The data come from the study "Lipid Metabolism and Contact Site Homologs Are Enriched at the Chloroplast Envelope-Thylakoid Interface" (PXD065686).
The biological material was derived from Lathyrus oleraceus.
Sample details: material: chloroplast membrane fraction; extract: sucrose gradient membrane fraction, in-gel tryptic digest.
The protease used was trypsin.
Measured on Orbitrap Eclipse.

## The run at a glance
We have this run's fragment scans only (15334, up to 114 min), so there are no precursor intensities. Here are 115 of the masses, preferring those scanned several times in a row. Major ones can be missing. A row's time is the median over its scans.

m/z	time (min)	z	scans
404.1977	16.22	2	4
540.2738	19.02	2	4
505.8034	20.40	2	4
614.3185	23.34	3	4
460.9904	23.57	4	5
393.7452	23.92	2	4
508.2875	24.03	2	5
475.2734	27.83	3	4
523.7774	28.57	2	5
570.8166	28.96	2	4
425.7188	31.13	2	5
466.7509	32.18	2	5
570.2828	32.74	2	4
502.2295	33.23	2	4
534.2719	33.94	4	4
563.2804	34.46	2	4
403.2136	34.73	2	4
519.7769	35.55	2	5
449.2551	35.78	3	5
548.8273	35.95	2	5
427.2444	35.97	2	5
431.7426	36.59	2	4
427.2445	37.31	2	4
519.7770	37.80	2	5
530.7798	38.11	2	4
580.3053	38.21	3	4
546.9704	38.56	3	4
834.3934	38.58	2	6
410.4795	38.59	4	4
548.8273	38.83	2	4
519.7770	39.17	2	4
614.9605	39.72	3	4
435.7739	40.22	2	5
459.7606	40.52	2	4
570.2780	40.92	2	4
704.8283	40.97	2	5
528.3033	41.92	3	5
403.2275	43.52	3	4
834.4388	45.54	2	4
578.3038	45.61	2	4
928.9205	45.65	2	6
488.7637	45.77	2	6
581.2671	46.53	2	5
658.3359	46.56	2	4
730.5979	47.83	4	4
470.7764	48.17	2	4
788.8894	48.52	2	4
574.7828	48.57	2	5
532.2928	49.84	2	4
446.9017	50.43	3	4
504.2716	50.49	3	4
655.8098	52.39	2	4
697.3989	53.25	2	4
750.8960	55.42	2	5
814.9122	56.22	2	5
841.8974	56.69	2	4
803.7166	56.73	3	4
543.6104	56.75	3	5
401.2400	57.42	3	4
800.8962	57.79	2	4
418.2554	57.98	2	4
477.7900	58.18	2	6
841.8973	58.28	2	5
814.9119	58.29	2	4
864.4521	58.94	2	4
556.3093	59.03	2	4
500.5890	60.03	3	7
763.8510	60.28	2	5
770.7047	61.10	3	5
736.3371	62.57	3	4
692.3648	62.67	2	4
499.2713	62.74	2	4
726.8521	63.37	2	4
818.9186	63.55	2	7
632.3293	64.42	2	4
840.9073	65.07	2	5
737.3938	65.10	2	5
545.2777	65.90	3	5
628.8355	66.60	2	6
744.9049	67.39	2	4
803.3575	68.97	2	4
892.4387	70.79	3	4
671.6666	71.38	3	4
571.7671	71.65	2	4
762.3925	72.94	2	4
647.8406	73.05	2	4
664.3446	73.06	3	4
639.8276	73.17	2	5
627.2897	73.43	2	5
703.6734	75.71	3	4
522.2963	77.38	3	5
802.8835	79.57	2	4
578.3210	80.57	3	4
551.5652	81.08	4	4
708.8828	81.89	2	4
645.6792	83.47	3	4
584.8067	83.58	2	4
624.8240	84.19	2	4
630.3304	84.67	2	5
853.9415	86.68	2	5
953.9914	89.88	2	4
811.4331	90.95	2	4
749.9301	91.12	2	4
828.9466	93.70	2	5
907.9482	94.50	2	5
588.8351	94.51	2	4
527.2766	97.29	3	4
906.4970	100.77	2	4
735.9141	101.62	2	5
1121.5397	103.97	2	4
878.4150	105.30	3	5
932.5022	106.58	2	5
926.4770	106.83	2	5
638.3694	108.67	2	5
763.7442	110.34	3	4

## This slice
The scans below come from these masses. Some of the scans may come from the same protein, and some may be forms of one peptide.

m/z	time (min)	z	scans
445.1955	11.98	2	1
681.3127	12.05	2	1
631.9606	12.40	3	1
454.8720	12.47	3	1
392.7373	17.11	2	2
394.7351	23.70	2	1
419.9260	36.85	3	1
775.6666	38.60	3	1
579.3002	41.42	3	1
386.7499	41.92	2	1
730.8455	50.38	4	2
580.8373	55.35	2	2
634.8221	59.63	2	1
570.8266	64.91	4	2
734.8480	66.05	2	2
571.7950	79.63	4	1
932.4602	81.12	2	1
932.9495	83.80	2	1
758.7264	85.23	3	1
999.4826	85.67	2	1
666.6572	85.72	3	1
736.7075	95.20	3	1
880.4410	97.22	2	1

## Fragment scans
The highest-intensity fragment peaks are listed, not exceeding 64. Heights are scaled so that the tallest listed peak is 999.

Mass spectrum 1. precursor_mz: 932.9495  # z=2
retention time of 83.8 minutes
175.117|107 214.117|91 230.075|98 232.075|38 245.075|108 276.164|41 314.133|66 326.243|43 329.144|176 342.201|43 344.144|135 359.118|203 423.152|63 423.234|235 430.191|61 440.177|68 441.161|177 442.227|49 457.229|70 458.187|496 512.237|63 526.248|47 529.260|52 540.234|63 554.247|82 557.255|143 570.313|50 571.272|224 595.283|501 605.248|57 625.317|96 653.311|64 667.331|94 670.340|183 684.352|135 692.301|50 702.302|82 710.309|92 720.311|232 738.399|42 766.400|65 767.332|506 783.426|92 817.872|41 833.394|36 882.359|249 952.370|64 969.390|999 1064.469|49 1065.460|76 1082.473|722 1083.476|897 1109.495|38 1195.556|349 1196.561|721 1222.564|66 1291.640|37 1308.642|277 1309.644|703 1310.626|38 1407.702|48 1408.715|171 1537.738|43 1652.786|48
Top hit: VNDEVLLLSDGN(+0.98)GDFTR
How sure: firm, 99%
Protein: Glutaredoxin-dependent peroxiredoxin (KIW84_031438, A0A9D5AXF8)
Identified fragments: 175.117 = y1, 214.117 = b2, 230.075 = internal ND, 245.075 = internal DE, 276.164 = y2, 326.243 = internal VLL, 329.144 = b3, 342.201 = internal EVL, 344.144 = internal DEV, 359.118 = internal NDE, 423.234 = y3, 430.191 = a4, 440.177 = b4-H2O, 441.161 = b4-NH3, 457.229 = internal DEVL, 458.187 = b4, 529.260 = a5, 540.234 = b5-NH3, 557.255 = b5, 595.283 = y5, 653.311 = b6-NH3, 670.340 = b6, 692.301 = y6-H2O, 710.309 = y6, 766.400 = b7-NH3, 767.332 = y7, 783.426 = b7, 817.872 = y15-NH3++, 882.359 = y8, 952.370 = y9-NH3, 969.390 = y9, 1064.469 = y10-H2O, 1082.473 = y10, 1083.476 = y10 isotope, 1195.556 = y11, 1308.642 = y12, 1407.702 = y13

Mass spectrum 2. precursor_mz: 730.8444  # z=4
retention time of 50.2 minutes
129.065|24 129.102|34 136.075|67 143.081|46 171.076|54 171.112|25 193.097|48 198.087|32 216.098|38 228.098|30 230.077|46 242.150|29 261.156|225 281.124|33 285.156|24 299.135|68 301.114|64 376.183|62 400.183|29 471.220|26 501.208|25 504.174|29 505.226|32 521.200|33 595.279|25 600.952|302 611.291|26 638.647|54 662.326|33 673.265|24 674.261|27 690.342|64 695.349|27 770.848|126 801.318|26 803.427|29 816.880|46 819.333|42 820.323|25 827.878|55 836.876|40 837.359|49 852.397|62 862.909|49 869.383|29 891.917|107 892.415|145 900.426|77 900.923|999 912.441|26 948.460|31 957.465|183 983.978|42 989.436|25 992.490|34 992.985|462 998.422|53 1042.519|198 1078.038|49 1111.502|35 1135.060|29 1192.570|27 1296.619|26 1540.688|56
Top hit: GASTGYDNAVALPAGGRGDEEELGKEN(+0.98)NK
How sure: good, 95%
Competing matches: GASTGYDNAVALPAGGRGDEEELGKENN(+0.98)K, speculative, 5%
Protein: Oxygen-evolving enhancer protein 1, chloroplastic (PSBO, P14226)
Identified fragments for the first candidate: 129.065 = b2, 129.102 = y1-H2O, 136.075 = imm(Y), 171.112 = internal AV, 198.087 = b3-H2O, 216.098 = b3, 230.077 = internal DN, 242.150 = internal AVA, 261.156 = y2, 285.156 = internal NAV, 299.135 = b4-H2O, 301.114 = internal DNA, 376.183 = y3, 400.183 = internal DNAV, 505.226 = y4, 600.952 = y17+++, 638.647 = y18+++, 662.326 = y19+++, 690.342 = y6, 695.349 = y20+++, 803.427 = y7, 816.880 = y15++, 819.333 = b9-H2O, 852.397 = y16++, 891.917 = y17-H2O++, 892.415 = y17-NH3++, 900.923 = y17++, 948.460 = y18-H2O++, 957.465 = y18++, 983.978 = y19-H2O++, 989.436 = b11-H2O, 992.985 = y19++, 1042.519 = y20++, 1078.038 = y21++, 1135.060 = y22++, 1192.570 = y23++

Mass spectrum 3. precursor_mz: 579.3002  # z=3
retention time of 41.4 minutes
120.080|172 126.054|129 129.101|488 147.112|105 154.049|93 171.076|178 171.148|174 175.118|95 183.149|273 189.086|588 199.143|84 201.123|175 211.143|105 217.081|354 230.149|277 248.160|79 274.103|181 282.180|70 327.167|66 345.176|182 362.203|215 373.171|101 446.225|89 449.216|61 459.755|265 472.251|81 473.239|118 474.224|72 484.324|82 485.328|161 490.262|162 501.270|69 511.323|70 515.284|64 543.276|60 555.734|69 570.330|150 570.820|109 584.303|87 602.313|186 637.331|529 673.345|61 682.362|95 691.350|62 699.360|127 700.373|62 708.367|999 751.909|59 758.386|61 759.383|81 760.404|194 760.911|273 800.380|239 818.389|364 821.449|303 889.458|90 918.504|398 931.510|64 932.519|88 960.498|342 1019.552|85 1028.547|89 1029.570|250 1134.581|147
Top hit: SEGVTKN(+0.98)TPLAFQNTK
How sure: firm, 98%
Protein: Oxygen-evolving enhancer protein 1, chloroplastic (PSBO, P14226)
Identified fragments: 120.080 = imm(F), 129.101 = y1-H2O, 147.112 = y1, 183.149 = internal PL-CO, 189.086 = a2, 201.123 = internal VT, 211.143 = internal PL, 217.081 = b2, 230.149 = y2-H2O, 248.160 = y2, 274.103 = b3, 282.180 = internal PLA, 345.176 = y3-NH3, 362.203 = y3, 373.171 = b4, 446.225 = internal TKN(+0.98)T, 449.216 = b9-H2O++, 459.755 = y8++, 472.251 = y4-H2O, 473.239 = y4-NH3, 490.262 = y4, 501.270 = y9-H2O++, 584.303 = b6-H2O, 602.313 = b6, 637.331 = y5, 682.362 = y12++, 708.367 = y6, 760.404 = y14++, 760.911 = y14++ isotope, 800.380 = b8-H2O, 818.389 = b8, 821.449 = y7, 918.504 = y8, 1019.552 = y9, 1134.581 = y10

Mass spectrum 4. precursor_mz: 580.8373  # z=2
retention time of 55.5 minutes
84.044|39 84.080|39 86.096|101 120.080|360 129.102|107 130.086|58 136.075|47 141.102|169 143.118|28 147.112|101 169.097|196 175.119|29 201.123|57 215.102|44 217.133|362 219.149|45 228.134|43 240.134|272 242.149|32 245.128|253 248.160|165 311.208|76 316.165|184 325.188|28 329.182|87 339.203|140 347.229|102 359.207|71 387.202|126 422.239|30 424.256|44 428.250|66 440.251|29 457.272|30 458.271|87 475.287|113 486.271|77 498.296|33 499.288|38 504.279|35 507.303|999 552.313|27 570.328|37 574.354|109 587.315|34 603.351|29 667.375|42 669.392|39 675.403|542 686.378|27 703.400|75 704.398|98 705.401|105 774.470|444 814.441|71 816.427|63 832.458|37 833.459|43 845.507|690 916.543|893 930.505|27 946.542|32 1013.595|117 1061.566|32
Top hit: FPAAVTVQVTK
How sure: firm, 99%
Protein: AIG1-type G domain-containing protein (KIW84_071688, A0A9D4VKW4)
Identified fragments: 84.044 = imm(Q-NH3), 84.080 = imm(K-NH3), 120.080 = imm(F), 129.102 = y1-H2O, 130.086 = y1-NH3, 141.102 = internal PA-CO, 147.112 = y1, 169.097 = internal PA, 201.123 = internal VT, 217.133 = a2, 228.134 = internal VQ, 240.134 = internal PAA, 242.149 = internal AAV, 245.128 = b2, 248.160 = y2, 316.165 = b3, 329.182 = internal TVQ, 339.203 = internal PAAV, 347.229 = y3, 359.207 = a4, 387.202 = b4, 428.250 = internal VTVQ, 440.251 = internal PAAVT, 457.272 = y4-H2O, 475.287 = y4, 486.271 = b5, 498.296 = y10-H2O++, 507.303 = y10++, 574.354 = y5, 587.315 = b6, 675.403 = y6, 774.470 = y7, 814.441 = b8, 845.507 = y8, 916.543 = y9, 1013.595 = y10

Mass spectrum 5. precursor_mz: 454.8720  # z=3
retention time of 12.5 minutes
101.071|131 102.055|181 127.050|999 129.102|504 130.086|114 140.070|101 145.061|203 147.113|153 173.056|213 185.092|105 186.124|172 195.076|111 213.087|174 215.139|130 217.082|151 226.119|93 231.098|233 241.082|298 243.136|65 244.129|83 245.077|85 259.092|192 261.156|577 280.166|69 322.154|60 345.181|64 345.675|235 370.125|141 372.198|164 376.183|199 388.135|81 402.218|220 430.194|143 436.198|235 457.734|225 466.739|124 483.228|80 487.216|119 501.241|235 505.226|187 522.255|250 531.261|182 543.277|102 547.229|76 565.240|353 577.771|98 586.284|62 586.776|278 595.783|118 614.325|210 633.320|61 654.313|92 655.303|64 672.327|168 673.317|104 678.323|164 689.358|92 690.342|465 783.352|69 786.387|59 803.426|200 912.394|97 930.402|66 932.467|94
Relative to scan 2, this peptide measures about 1557.75 Da lighter. Shared peaks include that scan's y2, y3, y4, y6 and y7.
Top hit: GDEEELGKEN(+0.98)NK
How sure: good, 95%
Protein: Oxygen-evolving enhancer protein 1, chloroplastic (PSBO, P14226)
Identified fragments: 102.055 = imm(E), 129.102 = y1-H2O, 130.086 = y1-NH3, 145.061 = a2, 147.113 = y1, 173.056 = b2, 186.124 = internal GK, 215.139 = internal EL-CO, 217.082 = internal DE-CO, 231.098 = internal EE-CO, 241.082 = internal EE-H2O, 243.136 = internal EL, 244.129 = y2-NH3, 245.077 = internal DE, 259.092 = internal EE, 261.156 = y2, 345.675 = y6++, 370.125 = internal EEE-H2O, 376.183 = y3, 388.135 = internal EEE, 402.218 = y7++, 430.194 = internal GKEN(+0.98), 457.734 = y8-H2O++, 466.739 = y8++, 487.216 = y4-H2O, 505.226 = y4, 522.255 = y9-H2O++, 531.261 = y9++, 586.776 = y10-H2O++, 595.783 = y10++, 633.320 = y5, 672.327 = y6-H2O, 673.317 = y6-NH3, 690.342 = y6, 803.426 = y7, 932.467 = y8

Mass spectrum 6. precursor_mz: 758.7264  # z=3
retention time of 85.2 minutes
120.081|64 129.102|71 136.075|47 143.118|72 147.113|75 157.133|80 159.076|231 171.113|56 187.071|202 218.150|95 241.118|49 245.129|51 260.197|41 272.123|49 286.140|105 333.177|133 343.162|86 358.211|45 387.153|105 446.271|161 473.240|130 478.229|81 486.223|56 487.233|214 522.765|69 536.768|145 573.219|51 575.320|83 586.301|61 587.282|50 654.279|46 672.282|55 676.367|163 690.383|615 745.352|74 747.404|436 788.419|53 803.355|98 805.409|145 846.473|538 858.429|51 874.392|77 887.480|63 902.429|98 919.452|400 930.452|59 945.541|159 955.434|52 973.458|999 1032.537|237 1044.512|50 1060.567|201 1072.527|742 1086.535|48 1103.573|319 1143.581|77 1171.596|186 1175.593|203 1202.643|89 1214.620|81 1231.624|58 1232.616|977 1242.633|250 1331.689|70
Top hit: VATSRDDIDVVAINDPFIDAK
How sure: firm, 99%
Protein: Glyceraldehyde-3-phosphate dehydrogenase (KIW84_010293, A0A9D5BDK3)
Identified fragments: 120.081 = imm(F), 129.102 = y1-H2O, 143.118 = a2, 147.113 = y1, 159.076 = internal DA-CO, 171.113 = b2, 187.071 = internal DA, 218.150 = y2, 245.129 = internal PF, 333.177 = y3, 343.162 = internal IND, 358.211 = internal PFI, 473.240 = internal DPFI, 478.229 = b9-H2O++, 487.233 = b9++, 536.768 = b10++, 575.320 = y5-H2O, 586.301 = b11++, 690.383 = y6, 745.352 = b7, 805.409 = y7, 858.429 = b8, 902.429 = y8-NH3, 919.452 = y8, 973.458 = b9, 1032.537 = y9, 1072.527 = b10, 1103.573 = y10, 1171.596 = b11, 1202.643 = y11, 1242.633 = b12

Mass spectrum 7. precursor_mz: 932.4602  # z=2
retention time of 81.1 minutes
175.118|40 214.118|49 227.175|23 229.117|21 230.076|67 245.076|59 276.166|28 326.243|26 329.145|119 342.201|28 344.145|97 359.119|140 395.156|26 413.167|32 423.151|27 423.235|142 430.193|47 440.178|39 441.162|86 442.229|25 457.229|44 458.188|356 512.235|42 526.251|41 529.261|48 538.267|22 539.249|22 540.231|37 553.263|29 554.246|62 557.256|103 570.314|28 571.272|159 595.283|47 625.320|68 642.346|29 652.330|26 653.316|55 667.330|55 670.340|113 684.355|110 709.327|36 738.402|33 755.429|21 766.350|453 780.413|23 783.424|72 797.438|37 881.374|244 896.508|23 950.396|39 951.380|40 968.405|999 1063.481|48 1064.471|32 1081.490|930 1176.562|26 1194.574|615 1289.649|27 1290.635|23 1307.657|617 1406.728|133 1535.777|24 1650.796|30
Against scan 1, this peptide measures about 0.98 Da lighter. The peaks in common include scan 1's b4, b5, b6, b7, y1, y2, y3 and y5. Moved by the same mass: that scan's y6 to 709.327, y7 to 766.350, y8 to 881.374, y9 to 968.405, y10 to 1081.490.
Top hit: VNDEVLLLSDGNGDFTR
How sure: firm, 99%
Protein: Glutaredoxin-dependent peroxiredoxin (KIW84_031438, A0A9D5AXF8)
Identified fragments: 175.118 = y1, 214.118 = b2, 227.175 = internal LL, 229.117 = internal EV, 230.076 = internal ND, 245.076 = internal DE, 276.166 = y2, 326.243 = internal VLL, 329.145 = b3, 342.201 = internal EVL, 344.145 = internal DEV, 359.119 = internal NDE, 423.235 = y3, 430.193 = a4, 440.178 = b4-H2O, 441.162 = b4-NH3, 457.229 = internal DEVL, 458.188 = b4, 529.261 = a5, 538.267 = y4, 539.249 = b5-H2O, 540.231 = b5-NH3, 557.256 = b5, 595.283 = y5, 642.346 = a6, 652.330 = b6-H2O, 653.316 = b6-NH3, 670.340 = b6, 709.327 = y6, 755.429 = a7, 766.350 = y7, 783.424 = b7, 881.374 = y8, 896.508 = b8, 950.396 = y9-H2O, 951.380 = y9-NH3, 968.405 = y9, 1063.481 = y10-H2O, 1064.471 = y10-NH3, 1081.490 = y10, 1176.562 = y11-H2O, 1194.574 = y11, 1289.649 = y12-H2O, 1290.635 = y12-NH3, 1307.657 = y12, 1406.728 = y13, 1535.777 = y14, 1650.796 = y15

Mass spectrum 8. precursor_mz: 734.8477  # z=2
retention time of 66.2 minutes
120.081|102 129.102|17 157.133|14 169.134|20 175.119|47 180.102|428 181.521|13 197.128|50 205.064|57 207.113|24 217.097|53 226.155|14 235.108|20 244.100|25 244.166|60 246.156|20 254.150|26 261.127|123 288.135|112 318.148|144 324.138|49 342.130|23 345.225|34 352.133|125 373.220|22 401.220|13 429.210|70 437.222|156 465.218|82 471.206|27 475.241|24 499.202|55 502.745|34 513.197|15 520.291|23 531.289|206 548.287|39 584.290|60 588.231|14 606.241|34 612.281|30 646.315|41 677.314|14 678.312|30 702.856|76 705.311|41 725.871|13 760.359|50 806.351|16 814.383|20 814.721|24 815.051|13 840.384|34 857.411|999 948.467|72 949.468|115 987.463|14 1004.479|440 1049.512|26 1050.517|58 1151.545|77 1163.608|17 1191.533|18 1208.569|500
Top hit: IM(+15.99)GFFPNDGEVAR
How sure: firm, 99%
Protein: NADH-ubiquinone oxidoreductase 21kDa subunit N-terminal domain-containing protein (KIW84_014778, A0A9D5BNZ0)
Identified fragments: 120.081 = imm(F), 175.119 = y1, 197.128 = b2-CH4SO, 205.064 = internal M(+15.99)G, 246.156 = y2, 254.150 = b3-CH4SO, 261.127 = b2, 318.148 = b3, 345.225 = y3, 352.133 = internal M(+15.99)GF, 401.220 = b4-CH4SO, 429.210 = y8++, 437.222 = a4, 465.218 = b4, 499.202 = internal M(+15.99)GFF, 502.745 = y9++, 513.197 = internal PNDGE, 531.289 = y5, 548.287 = b5-CH4SO, 584.290 = a5, 612.281 = b5, 646.315 = y6, 678.312 = y12++, 760.359 = y7, 806.351 = b7-NH3, 840.384 = y8-NH3, 857.411 = y8, 987.463 = y9-NH3, 1004.479 = y9, 1151.545 = y10, 1191.533 = y11-NH3, 1208.569 = y11

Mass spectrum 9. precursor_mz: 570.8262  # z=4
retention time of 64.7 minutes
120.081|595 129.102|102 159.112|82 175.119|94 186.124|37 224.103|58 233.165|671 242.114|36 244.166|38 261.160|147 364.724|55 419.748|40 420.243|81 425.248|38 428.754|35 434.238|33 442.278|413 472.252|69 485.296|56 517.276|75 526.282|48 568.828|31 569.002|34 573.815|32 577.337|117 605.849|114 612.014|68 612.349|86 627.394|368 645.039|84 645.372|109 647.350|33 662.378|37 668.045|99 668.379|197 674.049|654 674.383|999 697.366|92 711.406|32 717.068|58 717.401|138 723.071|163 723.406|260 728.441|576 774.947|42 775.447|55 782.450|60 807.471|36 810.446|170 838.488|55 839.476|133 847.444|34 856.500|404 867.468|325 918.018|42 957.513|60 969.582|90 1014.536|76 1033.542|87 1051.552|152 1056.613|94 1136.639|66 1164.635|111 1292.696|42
Top hit: LFSVERPAGLGPSLQTGKPAVR
How sure: firm, 99%
Protein: AIG1-type G domain-containing protein (KIW84_071688, A0A9D4VKW4)
Identified fragments: 120.081 = imm(F), 175.119 = y1, 186.124 = internal GK, 224.103 = internal GPS-H2O, 233.165 = a2, 242.114 = internal GPS, 261.160 = b2, 364.724 = y7++, 419.748 = y8-H2O++, 420.243 = y8-NH3++, 425.248 = y4-NH3, 428.754 = y8++, 442.278 = y4, 472.252 = internal SVER, 485.296 = y9++, 568.828 = y11-NH3++, 569.002 = y17+++, 577.337 = y11++, 605.849 = y12++, 612.014 = y18+++, 612.349 = y18+++ isotope, 627.394 = y6, 645.039 = y19+++, 645.372 = y19+++ isotope, 647.350 = b13-H2O++, 674.049 = y20+++, 674.383 = y20+++ isotope, 723.071 = y21+++, 723.406 = y21+++ isotope, 728.441 = y7, 774.947 = y16++, 775.447 = y16++ isotope, 838.488 = y8-H2O, 839.476 = y8-NH3, 847.444 = b17-NH3++, 856.500 = y8, 957.513 = b9, 969.582 = y9, 1056.613 = y10, 1136.639 = y11-NH3

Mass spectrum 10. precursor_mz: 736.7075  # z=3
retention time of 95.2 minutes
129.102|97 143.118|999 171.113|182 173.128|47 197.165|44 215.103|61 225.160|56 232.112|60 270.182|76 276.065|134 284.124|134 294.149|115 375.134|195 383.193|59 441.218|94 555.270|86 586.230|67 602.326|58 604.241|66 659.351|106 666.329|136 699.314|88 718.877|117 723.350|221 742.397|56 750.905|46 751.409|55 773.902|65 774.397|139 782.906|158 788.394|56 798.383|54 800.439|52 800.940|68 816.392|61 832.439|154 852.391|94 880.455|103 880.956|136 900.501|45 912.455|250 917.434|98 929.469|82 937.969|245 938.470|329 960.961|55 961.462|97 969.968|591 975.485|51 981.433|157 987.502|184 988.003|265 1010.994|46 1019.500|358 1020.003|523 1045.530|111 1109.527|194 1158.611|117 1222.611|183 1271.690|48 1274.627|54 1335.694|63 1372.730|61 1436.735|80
Top hit: GIVDC(+57.02)VQTIIKEEGPGAFM(+15.99)K
How sure: firm, 99%
Protein: S-adenosylmethionine carrier 1 (KIW84_071365, A0A9D4ZUQ4)
Identified fragments: 129.102 = y1-H2O, 143.118 = a2, 171.113 = b2, 215.103 = internal VD, 270.182 = b3, 276.065 = internal DC(+57.02), 284.124 = internal EGP, 294.149 = y2, 375.134 = internal VDC(+57.02), 441.218 = y3, 555.270 = y10++, 602.326 = y6-CH4SO, 659.351 = y12-H2O++, 666.329 = y6, 718.877 = y13++, 723.350 = y7, 750.905 = y14-CH4SO++, 751.409 = y14-CH4SO++ isotope, 773.902 = y14-H2O++, 774.397 = y14-NH3++, 782.906 = y14++, 788.394 = y8-CH4SO, 800.439 = y15-CH4SO++, 800.940 = y15-CH4SO++ isotope, 832.439 = y15++, 852.391 = y8, 880.455 = y16-CH4SO++, 880.956 = y16-CH4SO++ isotope, 912.455 = y16++, 917.434 = y9-CH4SO, 937.969 = y17-CH4SO++, 938.470 = y17-CH4SO++ isotope, 960.961 = y17-H2O++, 961.462 = y17-NH3++, 969.968 = y17++, 981.433 = y9, 987.502 = y18-CH4SO++, 988.003 = y18-CH4SO++ isotope, 1010.994 = y18-NH3++, 1019.500 = y18++, 1020.003 = y18++ isotope, 1045.530 = y10-CH4SO, 1109.527 = y10, 1158.611 = y11-CH4SO, 1222.611 = y11, 1271.690 = y12-CH4SO, 1335.694 = y12, 1436.735 = y13

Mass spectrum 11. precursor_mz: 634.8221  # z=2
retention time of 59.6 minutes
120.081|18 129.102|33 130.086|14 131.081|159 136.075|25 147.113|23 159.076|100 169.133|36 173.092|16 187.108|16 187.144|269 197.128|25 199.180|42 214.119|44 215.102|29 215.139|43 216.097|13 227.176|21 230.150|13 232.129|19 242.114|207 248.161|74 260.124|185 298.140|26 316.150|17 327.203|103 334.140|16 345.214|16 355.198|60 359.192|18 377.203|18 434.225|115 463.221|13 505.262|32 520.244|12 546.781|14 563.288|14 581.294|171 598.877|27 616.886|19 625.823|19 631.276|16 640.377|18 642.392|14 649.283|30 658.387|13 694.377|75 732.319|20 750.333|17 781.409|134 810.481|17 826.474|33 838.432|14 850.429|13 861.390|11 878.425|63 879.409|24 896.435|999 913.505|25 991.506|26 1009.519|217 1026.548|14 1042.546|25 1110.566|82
Top hit: SATIN(+0.98)SIFGETK
How sure: firm, 99%
Protein: AIG1-type G domain-containing protein (KIW84_071688, A0A9D4VKW4)
Identified fragments: 120.081 = imm(F), 129.102 = y1-H2O, 130.086 = y1-NH3, 131.081 = a2, 147.113 = y1, 159.076 = b2, 173.092 = internal AT, 187.144 = internal TI-CO, 197.128 = internal TI-H2O, 215.139 = internal TI, 230.150 = y2-H2O, 232.129 = a3, 242.114 = b3-H2O, 248.161 = y2, 260.124 = b3, 298.140 = internal IN(+0.98)S-H2O, 316.150 = internal IN(+0.98)S, 334.140 = internal FGE, 355.198 = b4-H2O, 359.192 = y3-H2O, 377.203 = y3, 434.225 = y4, 463.221 = internal N(+0.98)SIF, 505.262 = y9++, 546.781 = y10-H2O++, 563.288 = y5-H2O, 581.294 = y5, 694.377 = y6, 781.409 = y7, 878.425 = y8-H2O, 879.409 = y8-NH3, 896.435 = y8, 991.506 = y9-H2O, 1009.519 = y9, 1110.566 = y10

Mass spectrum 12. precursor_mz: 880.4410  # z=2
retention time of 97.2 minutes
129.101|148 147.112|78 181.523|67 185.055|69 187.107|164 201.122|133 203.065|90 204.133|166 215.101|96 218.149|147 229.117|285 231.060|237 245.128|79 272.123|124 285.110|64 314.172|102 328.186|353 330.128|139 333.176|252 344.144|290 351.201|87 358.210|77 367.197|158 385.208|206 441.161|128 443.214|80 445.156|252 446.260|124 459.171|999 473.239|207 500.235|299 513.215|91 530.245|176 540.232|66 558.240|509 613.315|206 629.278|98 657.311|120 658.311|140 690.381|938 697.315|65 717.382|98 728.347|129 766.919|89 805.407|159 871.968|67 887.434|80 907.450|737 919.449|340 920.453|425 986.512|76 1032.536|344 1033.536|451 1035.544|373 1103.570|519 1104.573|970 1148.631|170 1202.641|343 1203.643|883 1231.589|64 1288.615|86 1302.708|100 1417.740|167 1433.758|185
Against scan 6, this peptide measures about 514.29 Da lighter. Recurring here: that scan's y2, y3, y6, y7, y8, y9, y10 and y11. Moved by the same mass: scan 6's b7 to 231.060 (b2 here), b8 to 344.144 (b3 here), b9 to 459.171 (b4 here), b10 to 558.240 (b5 here), b11 to 657.311 (b6 here).
Top hit: DDIDVVAINDPFIDAK
How sure: firm, 99%
Protein: Glyceraldehyde-3-phosphate dehydrogenase (KIW84_010293, A0A9D5BDK3)
Identified fragments: 129.101 = y1-H2O, 147.112 = y1, 201.122 = y2-NH3, 203.065 = a2, 218.149 = y2, 231.060 = b2, 314.172 = internal DVV, 328.186 = internal IDV, 333.176 = y3, 344.144 = b3, 358.210 = internal PFI, 385.208 = internal DVVA, 441.161 = b4-H2O, 443.214 = internal DIDV, 446.260 = y4, 459.171 = b4, 473.239 = internal DPFI, 530.245 = a5, 540.232 = b5-H2O, 558.240 = b5, 657.311 = b6, 690.381 = y6, 728.347 = b7, 805.407 = y7, 919.449 = y8, 1032.536 = y9, 1103.570 = y10, 1202.641 = y11

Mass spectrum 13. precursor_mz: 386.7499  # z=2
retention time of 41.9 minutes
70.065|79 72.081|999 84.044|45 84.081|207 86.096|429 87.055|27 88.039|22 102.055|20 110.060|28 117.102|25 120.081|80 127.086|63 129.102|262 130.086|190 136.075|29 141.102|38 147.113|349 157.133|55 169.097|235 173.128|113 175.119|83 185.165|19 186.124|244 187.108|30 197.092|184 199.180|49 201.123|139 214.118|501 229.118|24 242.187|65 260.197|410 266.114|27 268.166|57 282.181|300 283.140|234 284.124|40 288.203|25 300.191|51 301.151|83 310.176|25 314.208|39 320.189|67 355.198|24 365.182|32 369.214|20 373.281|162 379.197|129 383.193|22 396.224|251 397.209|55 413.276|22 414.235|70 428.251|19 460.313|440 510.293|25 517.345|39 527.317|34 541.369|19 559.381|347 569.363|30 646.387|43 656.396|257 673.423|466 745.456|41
Top hit: VNVSLLK
How sure: firm, 99%
Protein: Uncharacterized protein (KIW84_015818, A0A9D5H117)
Identified fragments: 72.081 = imm(V), 84.081 = imm(K-NH3), 86.096 = imm(L/I), 87.055 = imm(N), 129.102 = y1-H2O, 130.086 = y1-NH3, 147.113 = y1, 169.097 = internal VS-H2O, 173.128 = internal SL-CO, 186.124 = a2, 187.108 = internal VS, 197.092 = b2-NH3, 201.123 = internal SL, 214.118 = b2, 242.187 = y2-H2O, 260.197 = y2, 282.181 = internal VSL-H2O, 283.140 = internal NVS-H2O, 300.191 = internal VSL, 301.151 = internal NVS, 314.208 = internal SLL, 373.281 = y3, 383.193 = b4-NH3, 413.276 = internal VSLL, 414.235 = internal NVSL, 460.313 = y4, 541.369 = y5-H2O, 559.381 = y5, 656.396 = y6-NH3, 673.423 = y6

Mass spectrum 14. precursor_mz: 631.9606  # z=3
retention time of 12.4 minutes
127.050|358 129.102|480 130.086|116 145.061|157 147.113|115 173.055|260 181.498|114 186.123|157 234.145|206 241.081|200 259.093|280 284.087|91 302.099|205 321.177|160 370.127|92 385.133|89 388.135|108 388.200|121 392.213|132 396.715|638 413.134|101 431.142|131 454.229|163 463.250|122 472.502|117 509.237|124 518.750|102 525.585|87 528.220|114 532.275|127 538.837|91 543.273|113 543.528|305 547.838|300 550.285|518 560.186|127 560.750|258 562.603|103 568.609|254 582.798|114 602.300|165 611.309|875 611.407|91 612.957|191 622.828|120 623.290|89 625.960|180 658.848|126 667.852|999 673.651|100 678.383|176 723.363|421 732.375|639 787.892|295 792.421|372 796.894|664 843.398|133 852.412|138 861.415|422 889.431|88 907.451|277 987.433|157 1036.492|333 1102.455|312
Compared with scan 5, this peptide measures about 531.27 Da heavier. The peaks in common include scan 5's b2 and y1. Moved by the same mass, divided by the ion's charge: scan 5's y2 to 792.421 (y8 here), y3 to 907.451 (y9 here), y4 to 1036.492 (y10 here), y6++ to 611.309 (y12++ here), y7++ to 667.852 (y13++ here).
Top hit: GDEEELGKEN(+0.98)NKSAASSK
How sure: firm, 99%
Protein: Oxygen-evolving enhancer protein 1, chloroplastic (PSBO, P14226)
Identified fragments: 129.102 = y1-H2O, 130.086 = y1-NH3, 145.061 = a2, 147.113 = y1, 173.055 = b2, 186.123 = internal GK, 234.145 = y2, 241.081 = internal EE-H2O, 259.093 = internal EE, 284.087 = b3-H2O, 302.099 = b3, 321.177 = y3, 370.127 = internal EEE-H2O, 388.135 = internal EEE, 388.200 = y8-NH3++, 392.213 = y4, 396.715 = y8++, 413.134 = b4-H2O, 431.142 = b4, 454.229 = y9++, 463.250 = y5, 518.750 = y10++, 532.275 = y6-H2O, 550.285 = y6, 560.186 = b5, 582.798 = y11++, 602.300 = y12-H2O++, 611.309 = y12++, 612.957 = y17+++, 625.960 = parent-H2O+++, 658.848 = y13-H2O++, 667.852 = y13++, 678.383 = y7, 723.363 = y14-H2O++, 732.375 = y14++, 787.892 = y15-H2O++, 792.421 = y8, 796.894 = y15++, 852.412 = y16-H2O++, 861.415 = y16++, 907.451 = y9, 987.433 = b9, 1036.492 = y10, 1102.455 = b10

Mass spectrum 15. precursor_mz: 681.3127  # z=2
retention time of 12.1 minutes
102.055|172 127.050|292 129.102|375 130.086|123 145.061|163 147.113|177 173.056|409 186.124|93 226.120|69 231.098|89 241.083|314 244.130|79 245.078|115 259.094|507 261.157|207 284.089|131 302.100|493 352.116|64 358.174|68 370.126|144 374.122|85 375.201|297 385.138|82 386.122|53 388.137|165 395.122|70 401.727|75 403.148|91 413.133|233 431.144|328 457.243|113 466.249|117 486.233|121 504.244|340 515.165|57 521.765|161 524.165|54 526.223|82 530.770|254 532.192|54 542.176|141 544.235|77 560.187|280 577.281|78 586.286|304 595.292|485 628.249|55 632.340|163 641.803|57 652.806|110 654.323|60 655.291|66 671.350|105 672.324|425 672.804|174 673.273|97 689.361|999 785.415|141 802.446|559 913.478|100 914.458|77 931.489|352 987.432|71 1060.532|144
Against scan 5, this peptide measures about 0.98 Da lighter. Recurring here: that scan's b2, y1 and y2. Shifted by that mass: that scan's y3 to 375.201, y4 to 504.244, y5 to 632.340, y6 to 689.361, y7 to 802.446.
Top hit: GDEEELGKENNK
How sure: firm, 99%
Protein: Oxygen-evolving enhancer protein 1, chloroplastic (PSBO, P14226)
Identified fragments: 102.055 = imm(E), 129.102 = y1-H2O, 130.086 = y1-NH3, 145.061 = a2, 147.113 = y1, 173.056 = b2, 186.124 = internal GK, 231.098 = internal EE-CO, 241.083 = internal EE-H2O, 244.130 = y2-NH3, 245.078 = internal DE, 259.094 = internal EE, 261.157 = y2, 284.089 = b3-H2O, 302.100 = b3, 358.174 = y3-NH3, 370.126 = internal EEE-H2O, 374.122 = internal DEE, 375.201 = y3, 388.137 = internal EEE, 401.727 = y7++, 403.148 = a4, 413.133 = b4-H2O, 431.144 = b4, 457.243 = y8-H2O++, 466.249 = y8++, 486.233 = y4-H2O, 504.244 = y4, 521.765 = y9-H2O++, 530.770 = y9++, 532.192 = a5, 542.176 = b5-H2O, 560.187 = b5, 586.286 = y10-H2O++, 595.292 = y10++, 632.340 = y5, 652.806 = y11++, 671.350 = y6-H2O, 672.804 = parent-NH3++, 673.273 = b6, 689.361 = y6, 785.415 = y7-NH3, 802.446 = y7, 913.478 = y8-H2O, 914.458 = y8-NH3, 931.489 = y8, 987.432 = b9, 1060.532 = y9

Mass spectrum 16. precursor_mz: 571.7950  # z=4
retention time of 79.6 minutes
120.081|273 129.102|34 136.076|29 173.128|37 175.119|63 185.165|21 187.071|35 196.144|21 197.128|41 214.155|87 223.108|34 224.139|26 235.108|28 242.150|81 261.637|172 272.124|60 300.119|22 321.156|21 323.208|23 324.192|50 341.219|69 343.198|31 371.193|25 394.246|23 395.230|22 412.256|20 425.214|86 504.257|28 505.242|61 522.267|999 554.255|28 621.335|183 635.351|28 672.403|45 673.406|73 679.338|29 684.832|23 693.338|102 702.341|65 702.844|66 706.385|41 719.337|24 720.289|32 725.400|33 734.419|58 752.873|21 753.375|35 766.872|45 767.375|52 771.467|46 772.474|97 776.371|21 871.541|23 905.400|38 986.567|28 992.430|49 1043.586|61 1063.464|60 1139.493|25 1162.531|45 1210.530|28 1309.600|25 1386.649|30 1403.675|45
Top hit: QLVASGKPDSFSGEFLVPSYR
How sure: good, 90%
Protein: Oxygen-evolving enhancer protein 1, chloroplastic (PSBO, P14226)
Identified fragments: 120.081 = imm(F), 136.076 = imm(Y), 175.119 = y1, 187.071 = internal GE, 197.128 = internal VP, 214.155 = a2, 224.139 = b2-H2O, 235.108 = internal SF, 242.150 = b2, 261.637 = y4++, 300.119 = internal PDS, 321.156 = y2-NH3, 323.208 = b3-H2O, 324.192 = b3-NH3, 341.219 = b3, 394.246 = b4-H2O, 395.230 = b4-NH3, 412.256 = b4, 425.214 = y3, 504.257 = y4-H2O, 505.242 = y4-NH3, 522.267 = y4, 621.335 = y5, 693.338 = b14-H2O++, 702.341 = b14++, 702.844 = b14++ isotope, 734.419 = y6, 766.872 = b15-H2O++, 767.375 = b15-H2O++ isotope, 1386.649 = b14-NH3, 1403.675 = b14
Apparently also in the isolation window: VGDVVDLVGLR, charge 2, m/z 571.33; its peaks: 272.124 = b3, 371.193 = b4, 672.403 = y6, 771.467 = y7

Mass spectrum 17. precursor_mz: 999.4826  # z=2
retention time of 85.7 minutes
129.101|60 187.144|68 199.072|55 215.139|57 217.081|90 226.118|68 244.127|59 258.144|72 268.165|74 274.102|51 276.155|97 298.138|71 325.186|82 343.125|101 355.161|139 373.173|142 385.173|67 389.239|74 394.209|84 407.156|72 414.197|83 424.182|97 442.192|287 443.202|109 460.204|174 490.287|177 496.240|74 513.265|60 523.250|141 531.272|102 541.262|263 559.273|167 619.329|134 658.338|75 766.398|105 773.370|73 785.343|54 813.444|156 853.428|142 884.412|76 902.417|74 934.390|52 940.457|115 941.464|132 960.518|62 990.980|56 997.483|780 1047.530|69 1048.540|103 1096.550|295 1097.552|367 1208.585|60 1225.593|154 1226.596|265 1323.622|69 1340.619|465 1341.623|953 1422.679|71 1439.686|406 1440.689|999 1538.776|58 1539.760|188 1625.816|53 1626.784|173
Top hit: VGSESVVDEVGSSFETIEK
How sure: firm, 99%
Protein: AIG1-type G domain-containing protein (KIW84_071688, A0A9D4VKW4)
Identified fragments: 129.101 = a2, 187.144 = internal TI-CO, 199.072 = internal SE-H2O, 215.139 = internal TI, 217.081 = internal SE, 226.118 = b3-H2O, 244.127 = b3, 258.144 = y2-H2O, 274.102 = internal GSE, 276.155 = y2, 355.161 = b4-H2O, 373.173 = b4, 389.239 = y3, 442.192 = b5-H2O, 460.204 = b5, 490.287 = y4, 541.262 = b6-H2O, 559.273 = b6, 619.329 = y5, 658.338 = b7, 766.398 = y6, 773.370 = b8, 853.428 = y7, 902.417 = b9, 940.457 = y8, 941.464 = y8 isotope, 997.483 = y9, 1096.550 = y10, 1097.552 = y10 isotope, 1225.593 = y11, 1340.619 = y12, 1439.686 = y13

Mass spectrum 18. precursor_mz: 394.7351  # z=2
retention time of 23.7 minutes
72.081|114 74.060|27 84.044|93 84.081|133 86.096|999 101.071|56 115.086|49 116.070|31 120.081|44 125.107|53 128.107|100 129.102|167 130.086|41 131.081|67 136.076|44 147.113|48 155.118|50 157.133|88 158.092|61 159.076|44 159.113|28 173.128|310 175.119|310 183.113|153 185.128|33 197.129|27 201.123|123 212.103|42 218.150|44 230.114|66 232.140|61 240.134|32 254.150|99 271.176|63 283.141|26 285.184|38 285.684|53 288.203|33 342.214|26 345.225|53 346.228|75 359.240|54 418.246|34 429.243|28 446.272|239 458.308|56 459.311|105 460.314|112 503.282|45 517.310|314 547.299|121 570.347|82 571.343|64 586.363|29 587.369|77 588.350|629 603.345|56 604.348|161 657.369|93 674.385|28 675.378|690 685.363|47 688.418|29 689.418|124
Top hit: LSAASALR
How sure: firm, 99%
Protein: Serine/threonine-protein kinase stn8 (KIW84_025577, A0A9D5BDA9)
Identified fragments: 86.096 = imm(L/I), 131.081 = internal SA-CO, 157.133 = internal AL-CO, 158.092 = y1-NH3, 159.076 = internal SA, 173.128 = a2, 175.119 = y1, 183.113 = b2-H2O, 185.128 = internal AL, 201.123 = b2, 212.103 = internal SAA-H2O, 230.114 = internal SAA, 254.150 = b3-H2O, 271.176 = y2-NH3, 288.203 = y2, 342.214 = y3-NH3, 359.240 = y3, 429.243 = y4-NH3, 446.272 = y4, 517.310 = y5, 588.350 = y6, 657.369 = y7-H2O, 675.378 = y7

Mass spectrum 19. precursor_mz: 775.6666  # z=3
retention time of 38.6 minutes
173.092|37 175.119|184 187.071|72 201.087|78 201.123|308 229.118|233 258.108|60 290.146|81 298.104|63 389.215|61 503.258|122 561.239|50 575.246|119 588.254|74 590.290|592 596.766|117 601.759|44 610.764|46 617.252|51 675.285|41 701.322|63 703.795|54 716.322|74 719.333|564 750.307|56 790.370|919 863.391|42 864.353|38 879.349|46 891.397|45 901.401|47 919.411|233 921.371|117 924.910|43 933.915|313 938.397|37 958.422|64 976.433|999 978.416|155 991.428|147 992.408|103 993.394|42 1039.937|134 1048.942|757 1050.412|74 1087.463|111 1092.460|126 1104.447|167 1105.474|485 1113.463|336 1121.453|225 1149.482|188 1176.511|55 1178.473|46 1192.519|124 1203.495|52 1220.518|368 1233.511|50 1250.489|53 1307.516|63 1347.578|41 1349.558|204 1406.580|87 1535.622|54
Top hit: VEDDTRFDNGAEGEAESNVDR
How sure: firm, 99%
Protein: AIG1-type G domain-containing protein (KIW84_071688, A0A9D4VKW4)
Identified fragments: 173.092 = internal AE-CO, 175.119 = y1, 187.071 = internal EG, 201.087 = internal AE, 201.123 = a2, 229.118 = b2, 258.108 = internal GAE, 290.146 = y2, 389.215 = y3, 503.258 = y4, 575.246 = b10++, 590.290 = y5, 601.759 = b11-H2O++, 610.764 = b11++, 675.285 = b12++, 701.322 = y6-H2O, 703.795 = b13++, 716.322 = b6, 719.333 = y6, 790.370 = y7, 863.391 = b7, 901.401 = y8-H2O, 919.411 = y8, 924.910 = y17-H2O++, 933.915 = y17++, 958.422 = y9-H2O, 976.433 = y9, 978.416 = b8, 991.428 = y18++, 1039.937 = y19-H2O++, 1048.942 = y19++, 1087.463 = y10-H2O, 1092.460 = b9, 1105.474 = y10, 1113.463 = y20++, 1149.482 = b10, 1176.511 = y11, 1192.519 = a11, 1203.495 = b11-NH3, 1220.518 = b11, 1347.578 = y13, 1349.558 = b12, 1406.580 = b13, 1535.622 = b14

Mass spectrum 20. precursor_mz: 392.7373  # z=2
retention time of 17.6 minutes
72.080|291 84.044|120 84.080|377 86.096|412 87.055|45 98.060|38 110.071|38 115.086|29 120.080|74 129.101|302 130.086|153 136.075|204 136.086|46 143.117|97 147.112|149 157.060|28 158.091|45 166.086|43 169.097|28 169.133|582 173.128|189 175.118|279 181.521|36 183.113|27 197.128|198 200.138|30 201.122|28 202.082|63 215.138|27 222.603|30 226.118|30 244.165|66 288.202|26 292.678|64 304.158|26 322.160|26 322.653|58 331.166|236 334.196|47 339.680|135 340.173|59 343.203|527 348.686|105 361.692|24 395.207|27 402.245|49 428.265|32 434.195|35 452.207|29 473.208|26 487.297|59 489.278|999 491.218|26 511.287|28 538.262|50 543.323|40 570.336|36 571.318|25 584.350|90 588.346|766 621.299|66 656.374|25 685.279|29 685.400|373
Top hit: VPVSNIR
How sure: firm, 99%
Protein: Translation factor GUF1 homolog, chloroplastic (KIW84_051871, A0A9D4WN80)
Identified fragments: 72.080 = imm(V), 86.096 = imm(L/I), 87.055 = imm(N), 158.091 = y1-NH3, 169.133 = a2, 175.118 = y1, 197.128 = b2, 202.082 = internal SN, 288.202 = y2, 334.196 = y6-H2O++, 343.203 = y6++, 402.245 = y3, 489.278 = y4, 511.287 = internal PVSNI, 570.336 = y5-H2O, 571.318 = y5-NH3, 588.346 = y5, 685.400 = y6

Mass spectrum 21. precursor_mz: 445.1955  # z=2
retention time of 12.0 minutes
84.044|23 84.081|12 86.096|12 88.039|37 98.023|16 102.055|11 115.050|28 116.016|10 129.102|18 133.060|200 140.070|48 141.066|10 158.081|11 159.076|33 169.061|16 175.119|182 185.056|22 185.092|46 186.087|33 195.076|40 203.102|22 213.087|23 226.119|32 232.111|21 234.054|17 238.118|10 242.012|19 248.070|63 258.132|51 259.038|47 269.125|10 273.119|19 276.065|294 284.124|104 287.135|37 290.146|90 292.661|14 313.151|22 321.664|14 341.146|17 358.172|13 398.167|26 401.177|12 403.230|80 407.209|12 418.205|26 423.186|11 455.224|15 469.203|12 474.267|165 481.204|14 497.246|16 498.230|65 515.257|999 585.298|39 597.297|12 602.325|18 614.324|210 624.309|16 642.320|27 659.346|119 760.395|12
Top hit: DC(+57.02)VPQDR
How sure: firm, 99%
Protein: Uncharacterized protein (KIW84_050541, A0A9D4WK44)
Identified fragments: 84.044 = imm(Q-NH3), 88.039 = a1, 175.119 = y1, 226.119 = internal PQ, 248.070 = a2, 258.132 = y4++, 273.119 = y2-NH3, 276.065 = b2, 290.146 = y2, 341.146 = internal PQD, 401.177 = y3-NH3, 418.205 = y3, 497.246 = y4-H2O, 498.230 = y4-NH3, 515.257 = y4, 597.297 = y5-NH3, 614.324 = y5

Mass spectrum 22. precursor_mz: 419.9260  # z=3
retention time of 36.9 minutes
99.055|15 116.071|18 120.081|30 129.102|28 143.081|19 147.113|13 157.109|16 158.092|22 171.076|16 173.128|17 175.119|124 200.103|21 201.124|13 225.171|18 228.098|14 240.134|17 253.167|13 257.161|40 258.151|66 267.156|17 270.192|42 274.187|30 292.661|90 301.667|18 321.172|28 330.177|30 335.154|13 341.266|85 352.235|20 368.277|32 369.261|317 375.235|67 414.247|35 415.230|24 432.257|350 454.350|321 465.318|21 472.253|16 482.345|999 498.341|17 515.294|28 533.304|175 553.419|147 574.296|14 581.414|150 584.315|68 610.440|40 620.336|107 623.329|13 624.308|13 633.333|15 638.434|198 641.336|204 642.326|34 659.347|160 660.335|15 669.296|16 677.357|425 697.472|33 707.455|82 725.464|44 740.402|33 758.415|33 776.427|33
Top hit: RLVLVGSTGTVR
How sure: firm, 99%
Protein: AIG1-type G domain-containing protein (KIW84_071688, A0A9D4VKW4)
Identified fragments: 157.109 = y1-H2O, 158.092 = y1-NH3, 173.128 = internal TV-CO, 175.119 = y1, 201.124 = internal TV, 253.167 = b2-NH3, 257.161 = y2-NH3, 258.151 = y5-H2O++, 267.156 = y5++, 270.192 = b2, 274.187 = y2, 301.667 = y6-H2O++, 330.177 = y7-H2O++, 341.266 = a3, 352.235 = b3-NH3, 369.261 = b3, 375.235 = y3, 414.247 = parent-NH3+++, 415.230 = y4-NH3, 432.257 = y4, 454.350 = a4, 465.318 = b4-NH3, 482.345 = b4, 515.294 = y5-H2O, 533.304 = y5, 553.419 = a5, 581.414 = b5, 610.440 = a6, 620.336 = y6, 638.434 = b6, 659.347 = y7-H2O, 660.335 = y7-NH3, 677.357 = y7, 697.472 = a7, 707.455 = b7-H2O, 725.464 = b7, 758.415 = y8-H2O, 776.427 = y8

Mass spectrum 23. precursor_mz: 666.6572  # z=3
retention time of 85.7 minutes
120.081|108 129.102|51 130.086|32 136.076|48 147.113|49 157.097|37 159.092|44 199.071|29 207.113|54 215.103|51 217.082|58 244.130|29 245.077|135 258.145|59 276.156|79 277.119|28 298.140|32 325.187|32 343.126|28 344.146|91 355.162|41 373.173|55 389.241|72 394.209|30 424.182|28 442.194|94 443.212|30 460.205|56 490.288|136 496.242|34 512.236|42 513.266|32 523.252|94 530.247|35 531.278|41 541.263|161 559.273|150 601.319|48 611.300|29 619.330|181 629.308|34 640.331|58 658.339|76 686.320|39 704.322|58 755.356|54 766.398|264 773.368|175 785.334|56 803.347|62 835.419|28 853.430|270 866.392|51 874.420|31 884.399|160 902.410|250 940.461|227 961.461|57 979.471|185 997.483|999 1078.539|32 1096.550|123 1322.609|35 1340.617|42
The same neutral mass as scan 17, at another charge and at about the same time. Recurring here: that scan's y4, y5, y6, y7, y8, y9, y10 and y12.
Top hit: VGSESVVDEVGSSFETIEK
How sure: firm, 99%
Protein: AIG1-type G domain-containing protein (KIW84_071688, A0A9D4VKW4)
Identified fragments: 120.081 = imm(F), 129.102 = a2, 130.086 = y1-NH3, 147.113 = y1, 157.097 = b2, 199.071 = internal SE-H2O, 215.103 = internal VD, 217.082 = internal SE, 244.130 = b3, 245.077 = internal DE, 258.145 = y2-H2O, 276.156 = y2, 277.119 = internal FE, 344.146 = internal VDE, 355.162 = b4-H2O, 373.173 = b4, 389.241 = y3, 442.194 = b5-H2O, 443.212 = internal VVDE, 460.205 = b5, 490.288 = y4, 531.278 = a6, 541.263 = b6-H2O, 559.273 = b6, 601.319 = y5-H2O, 619.330 = y5, 640.331 = b7-H2O, 658.339 = b7, 755.356 = b8-H2O, 766.398 = y6, 773.368 = b8, 835.419 = y7-H2O, 853.430 = y7, 874.420 = a9, 884.399 = b9-H2O, 902.410 = b9, 940.461 = y8, 979.471 = y9-H2O, 997.483 = y9, 1078.539 = y10-H2O, 1096.550 = y10, 1322.609 = y12-H2O, 1340.617 = y12

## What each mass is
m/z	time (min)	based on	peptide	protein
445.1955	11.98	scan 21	DC(+57.02)VPQDR	Uncharacterized protein (A0A9D4WK44)
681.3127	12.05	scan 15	GDEEELGKENNK	PSBO
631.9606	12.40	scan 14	GDEEELGKEN(+0.98)NKSAASSK	PSBO
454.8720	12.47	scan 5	GDEEELGKEN(+0.98)NK	PSBO
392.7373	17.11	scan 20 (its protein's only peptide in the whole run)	VPVSNIR	Translation factor GUF1 homolog, chloroplastic (A0A9D4WN80) (rests on one peptide)
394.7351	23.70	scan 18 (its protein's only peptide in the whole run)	LSAASALR	Serine/threonine-protein kinase stn8 (A0A9D5BDA9) (rests on one peptide)
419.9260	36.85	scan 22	RLVLVGSTGTVR	AIG1-type G domain-containing protein (A0A9D4VKW4)
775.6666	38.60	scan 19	VEDDTRFDNGAEGEAESNVDR	AIG1-type G domain-containing protein (A0A9D4VKW4)
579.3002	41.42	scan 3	SEGVTKN(+0.98)TPLAFQNTK	PSBO
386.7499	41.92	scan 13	VNVSLLK	Uncharacterized protein (A0A9D5H117)
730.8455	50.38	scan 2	GASTGYDNAVALPAGGRGDEEELGKEN(+0.98)NK (site uncertain)	PSBO
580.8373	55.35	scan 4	FPAAVTVQVTK	AIG1-type G domain-containing protein (A0A9D4VKW4)
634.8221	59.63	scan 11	SATIN(+0.98)SIFGETK	AIG1-type G domain-containing protein (A0A9D4VKW4)
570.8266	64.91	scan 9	LFSVERPAGLGPSLQTGKPAVR	AIG1-type G domain-containing protein (A0A9D4VKW4)
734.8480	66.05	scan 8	IM(+15.99)GFFPNDGEVAR	NADH-ubiquinone oxidoreductase 21kDa subunit N-terminal domain-containing protein (A0A9D5BNZ0)
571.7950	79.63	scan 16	QLVASGKPDSFSGEFLVPSYR	PSBO
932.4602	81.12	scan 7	VNDEVLLLSDGNGDFTR	Glutaredoxin-dependent peroxiredoxin (A0A9D5AXF8)
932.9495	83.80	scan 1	VNDEVLLLSDGN(+0.98)GDFTR	Glutaredoxin-dependent peroxiredoxin (A0A9D5AXF8)
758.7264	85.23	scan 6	VATSRDDIDVVAINDPFIDAK	Glyceraldehyde-3-phosphate dehydrogenase (A0A9D5BDK3)
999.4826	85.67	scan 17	VGSESVVDEVGSSFETIEK	AIG1-type G domain-containing protein (A0A9D4VKW4)
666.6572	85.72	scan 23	VGSESVVDEVGSSFETIEK	AIG1-type G domain-containing protein (A0A9D4VKW4)
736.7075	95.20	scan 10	GIVDC(+57.02)VQTIIKEEGPGAFM(+15.99)K	S-adenosylmethionine carrier 1 (A0A9D4ZUQ4)
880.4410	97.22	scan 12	DDIDVVAINDPFIDAK	Glyceraldehyde-3-phosphate dehydrogenase (A0A9D5BDK3)

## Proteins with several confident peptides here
- Scans 2, 3, 5, 14, 15 and 16: 5 peptides of Oxygen-evolving enhancer protein 1, chloroplastic (PSBO, P14226). These scans cover residues 143-158, 213-233 and 244-278 of its 329 residues.
- Scans 4, 9, 11, 17, 19, 22 and 23: 6 peptides of AIG1-type G domain-containing protein (KIW84_071688, A0A9D4VKW4). These scans cover residues 246-264, 517-537, 706-727, 840-851, 1253-1263 and 1345-1356 of its 1467 residues.
- Scans 6 and 12: 2 peptides of Glyceraldehyde-3-phosphate dehydrogenase (KIW84_010293, A0A9D5BDK3). These scans cover residues 101-121 of its 419 residues.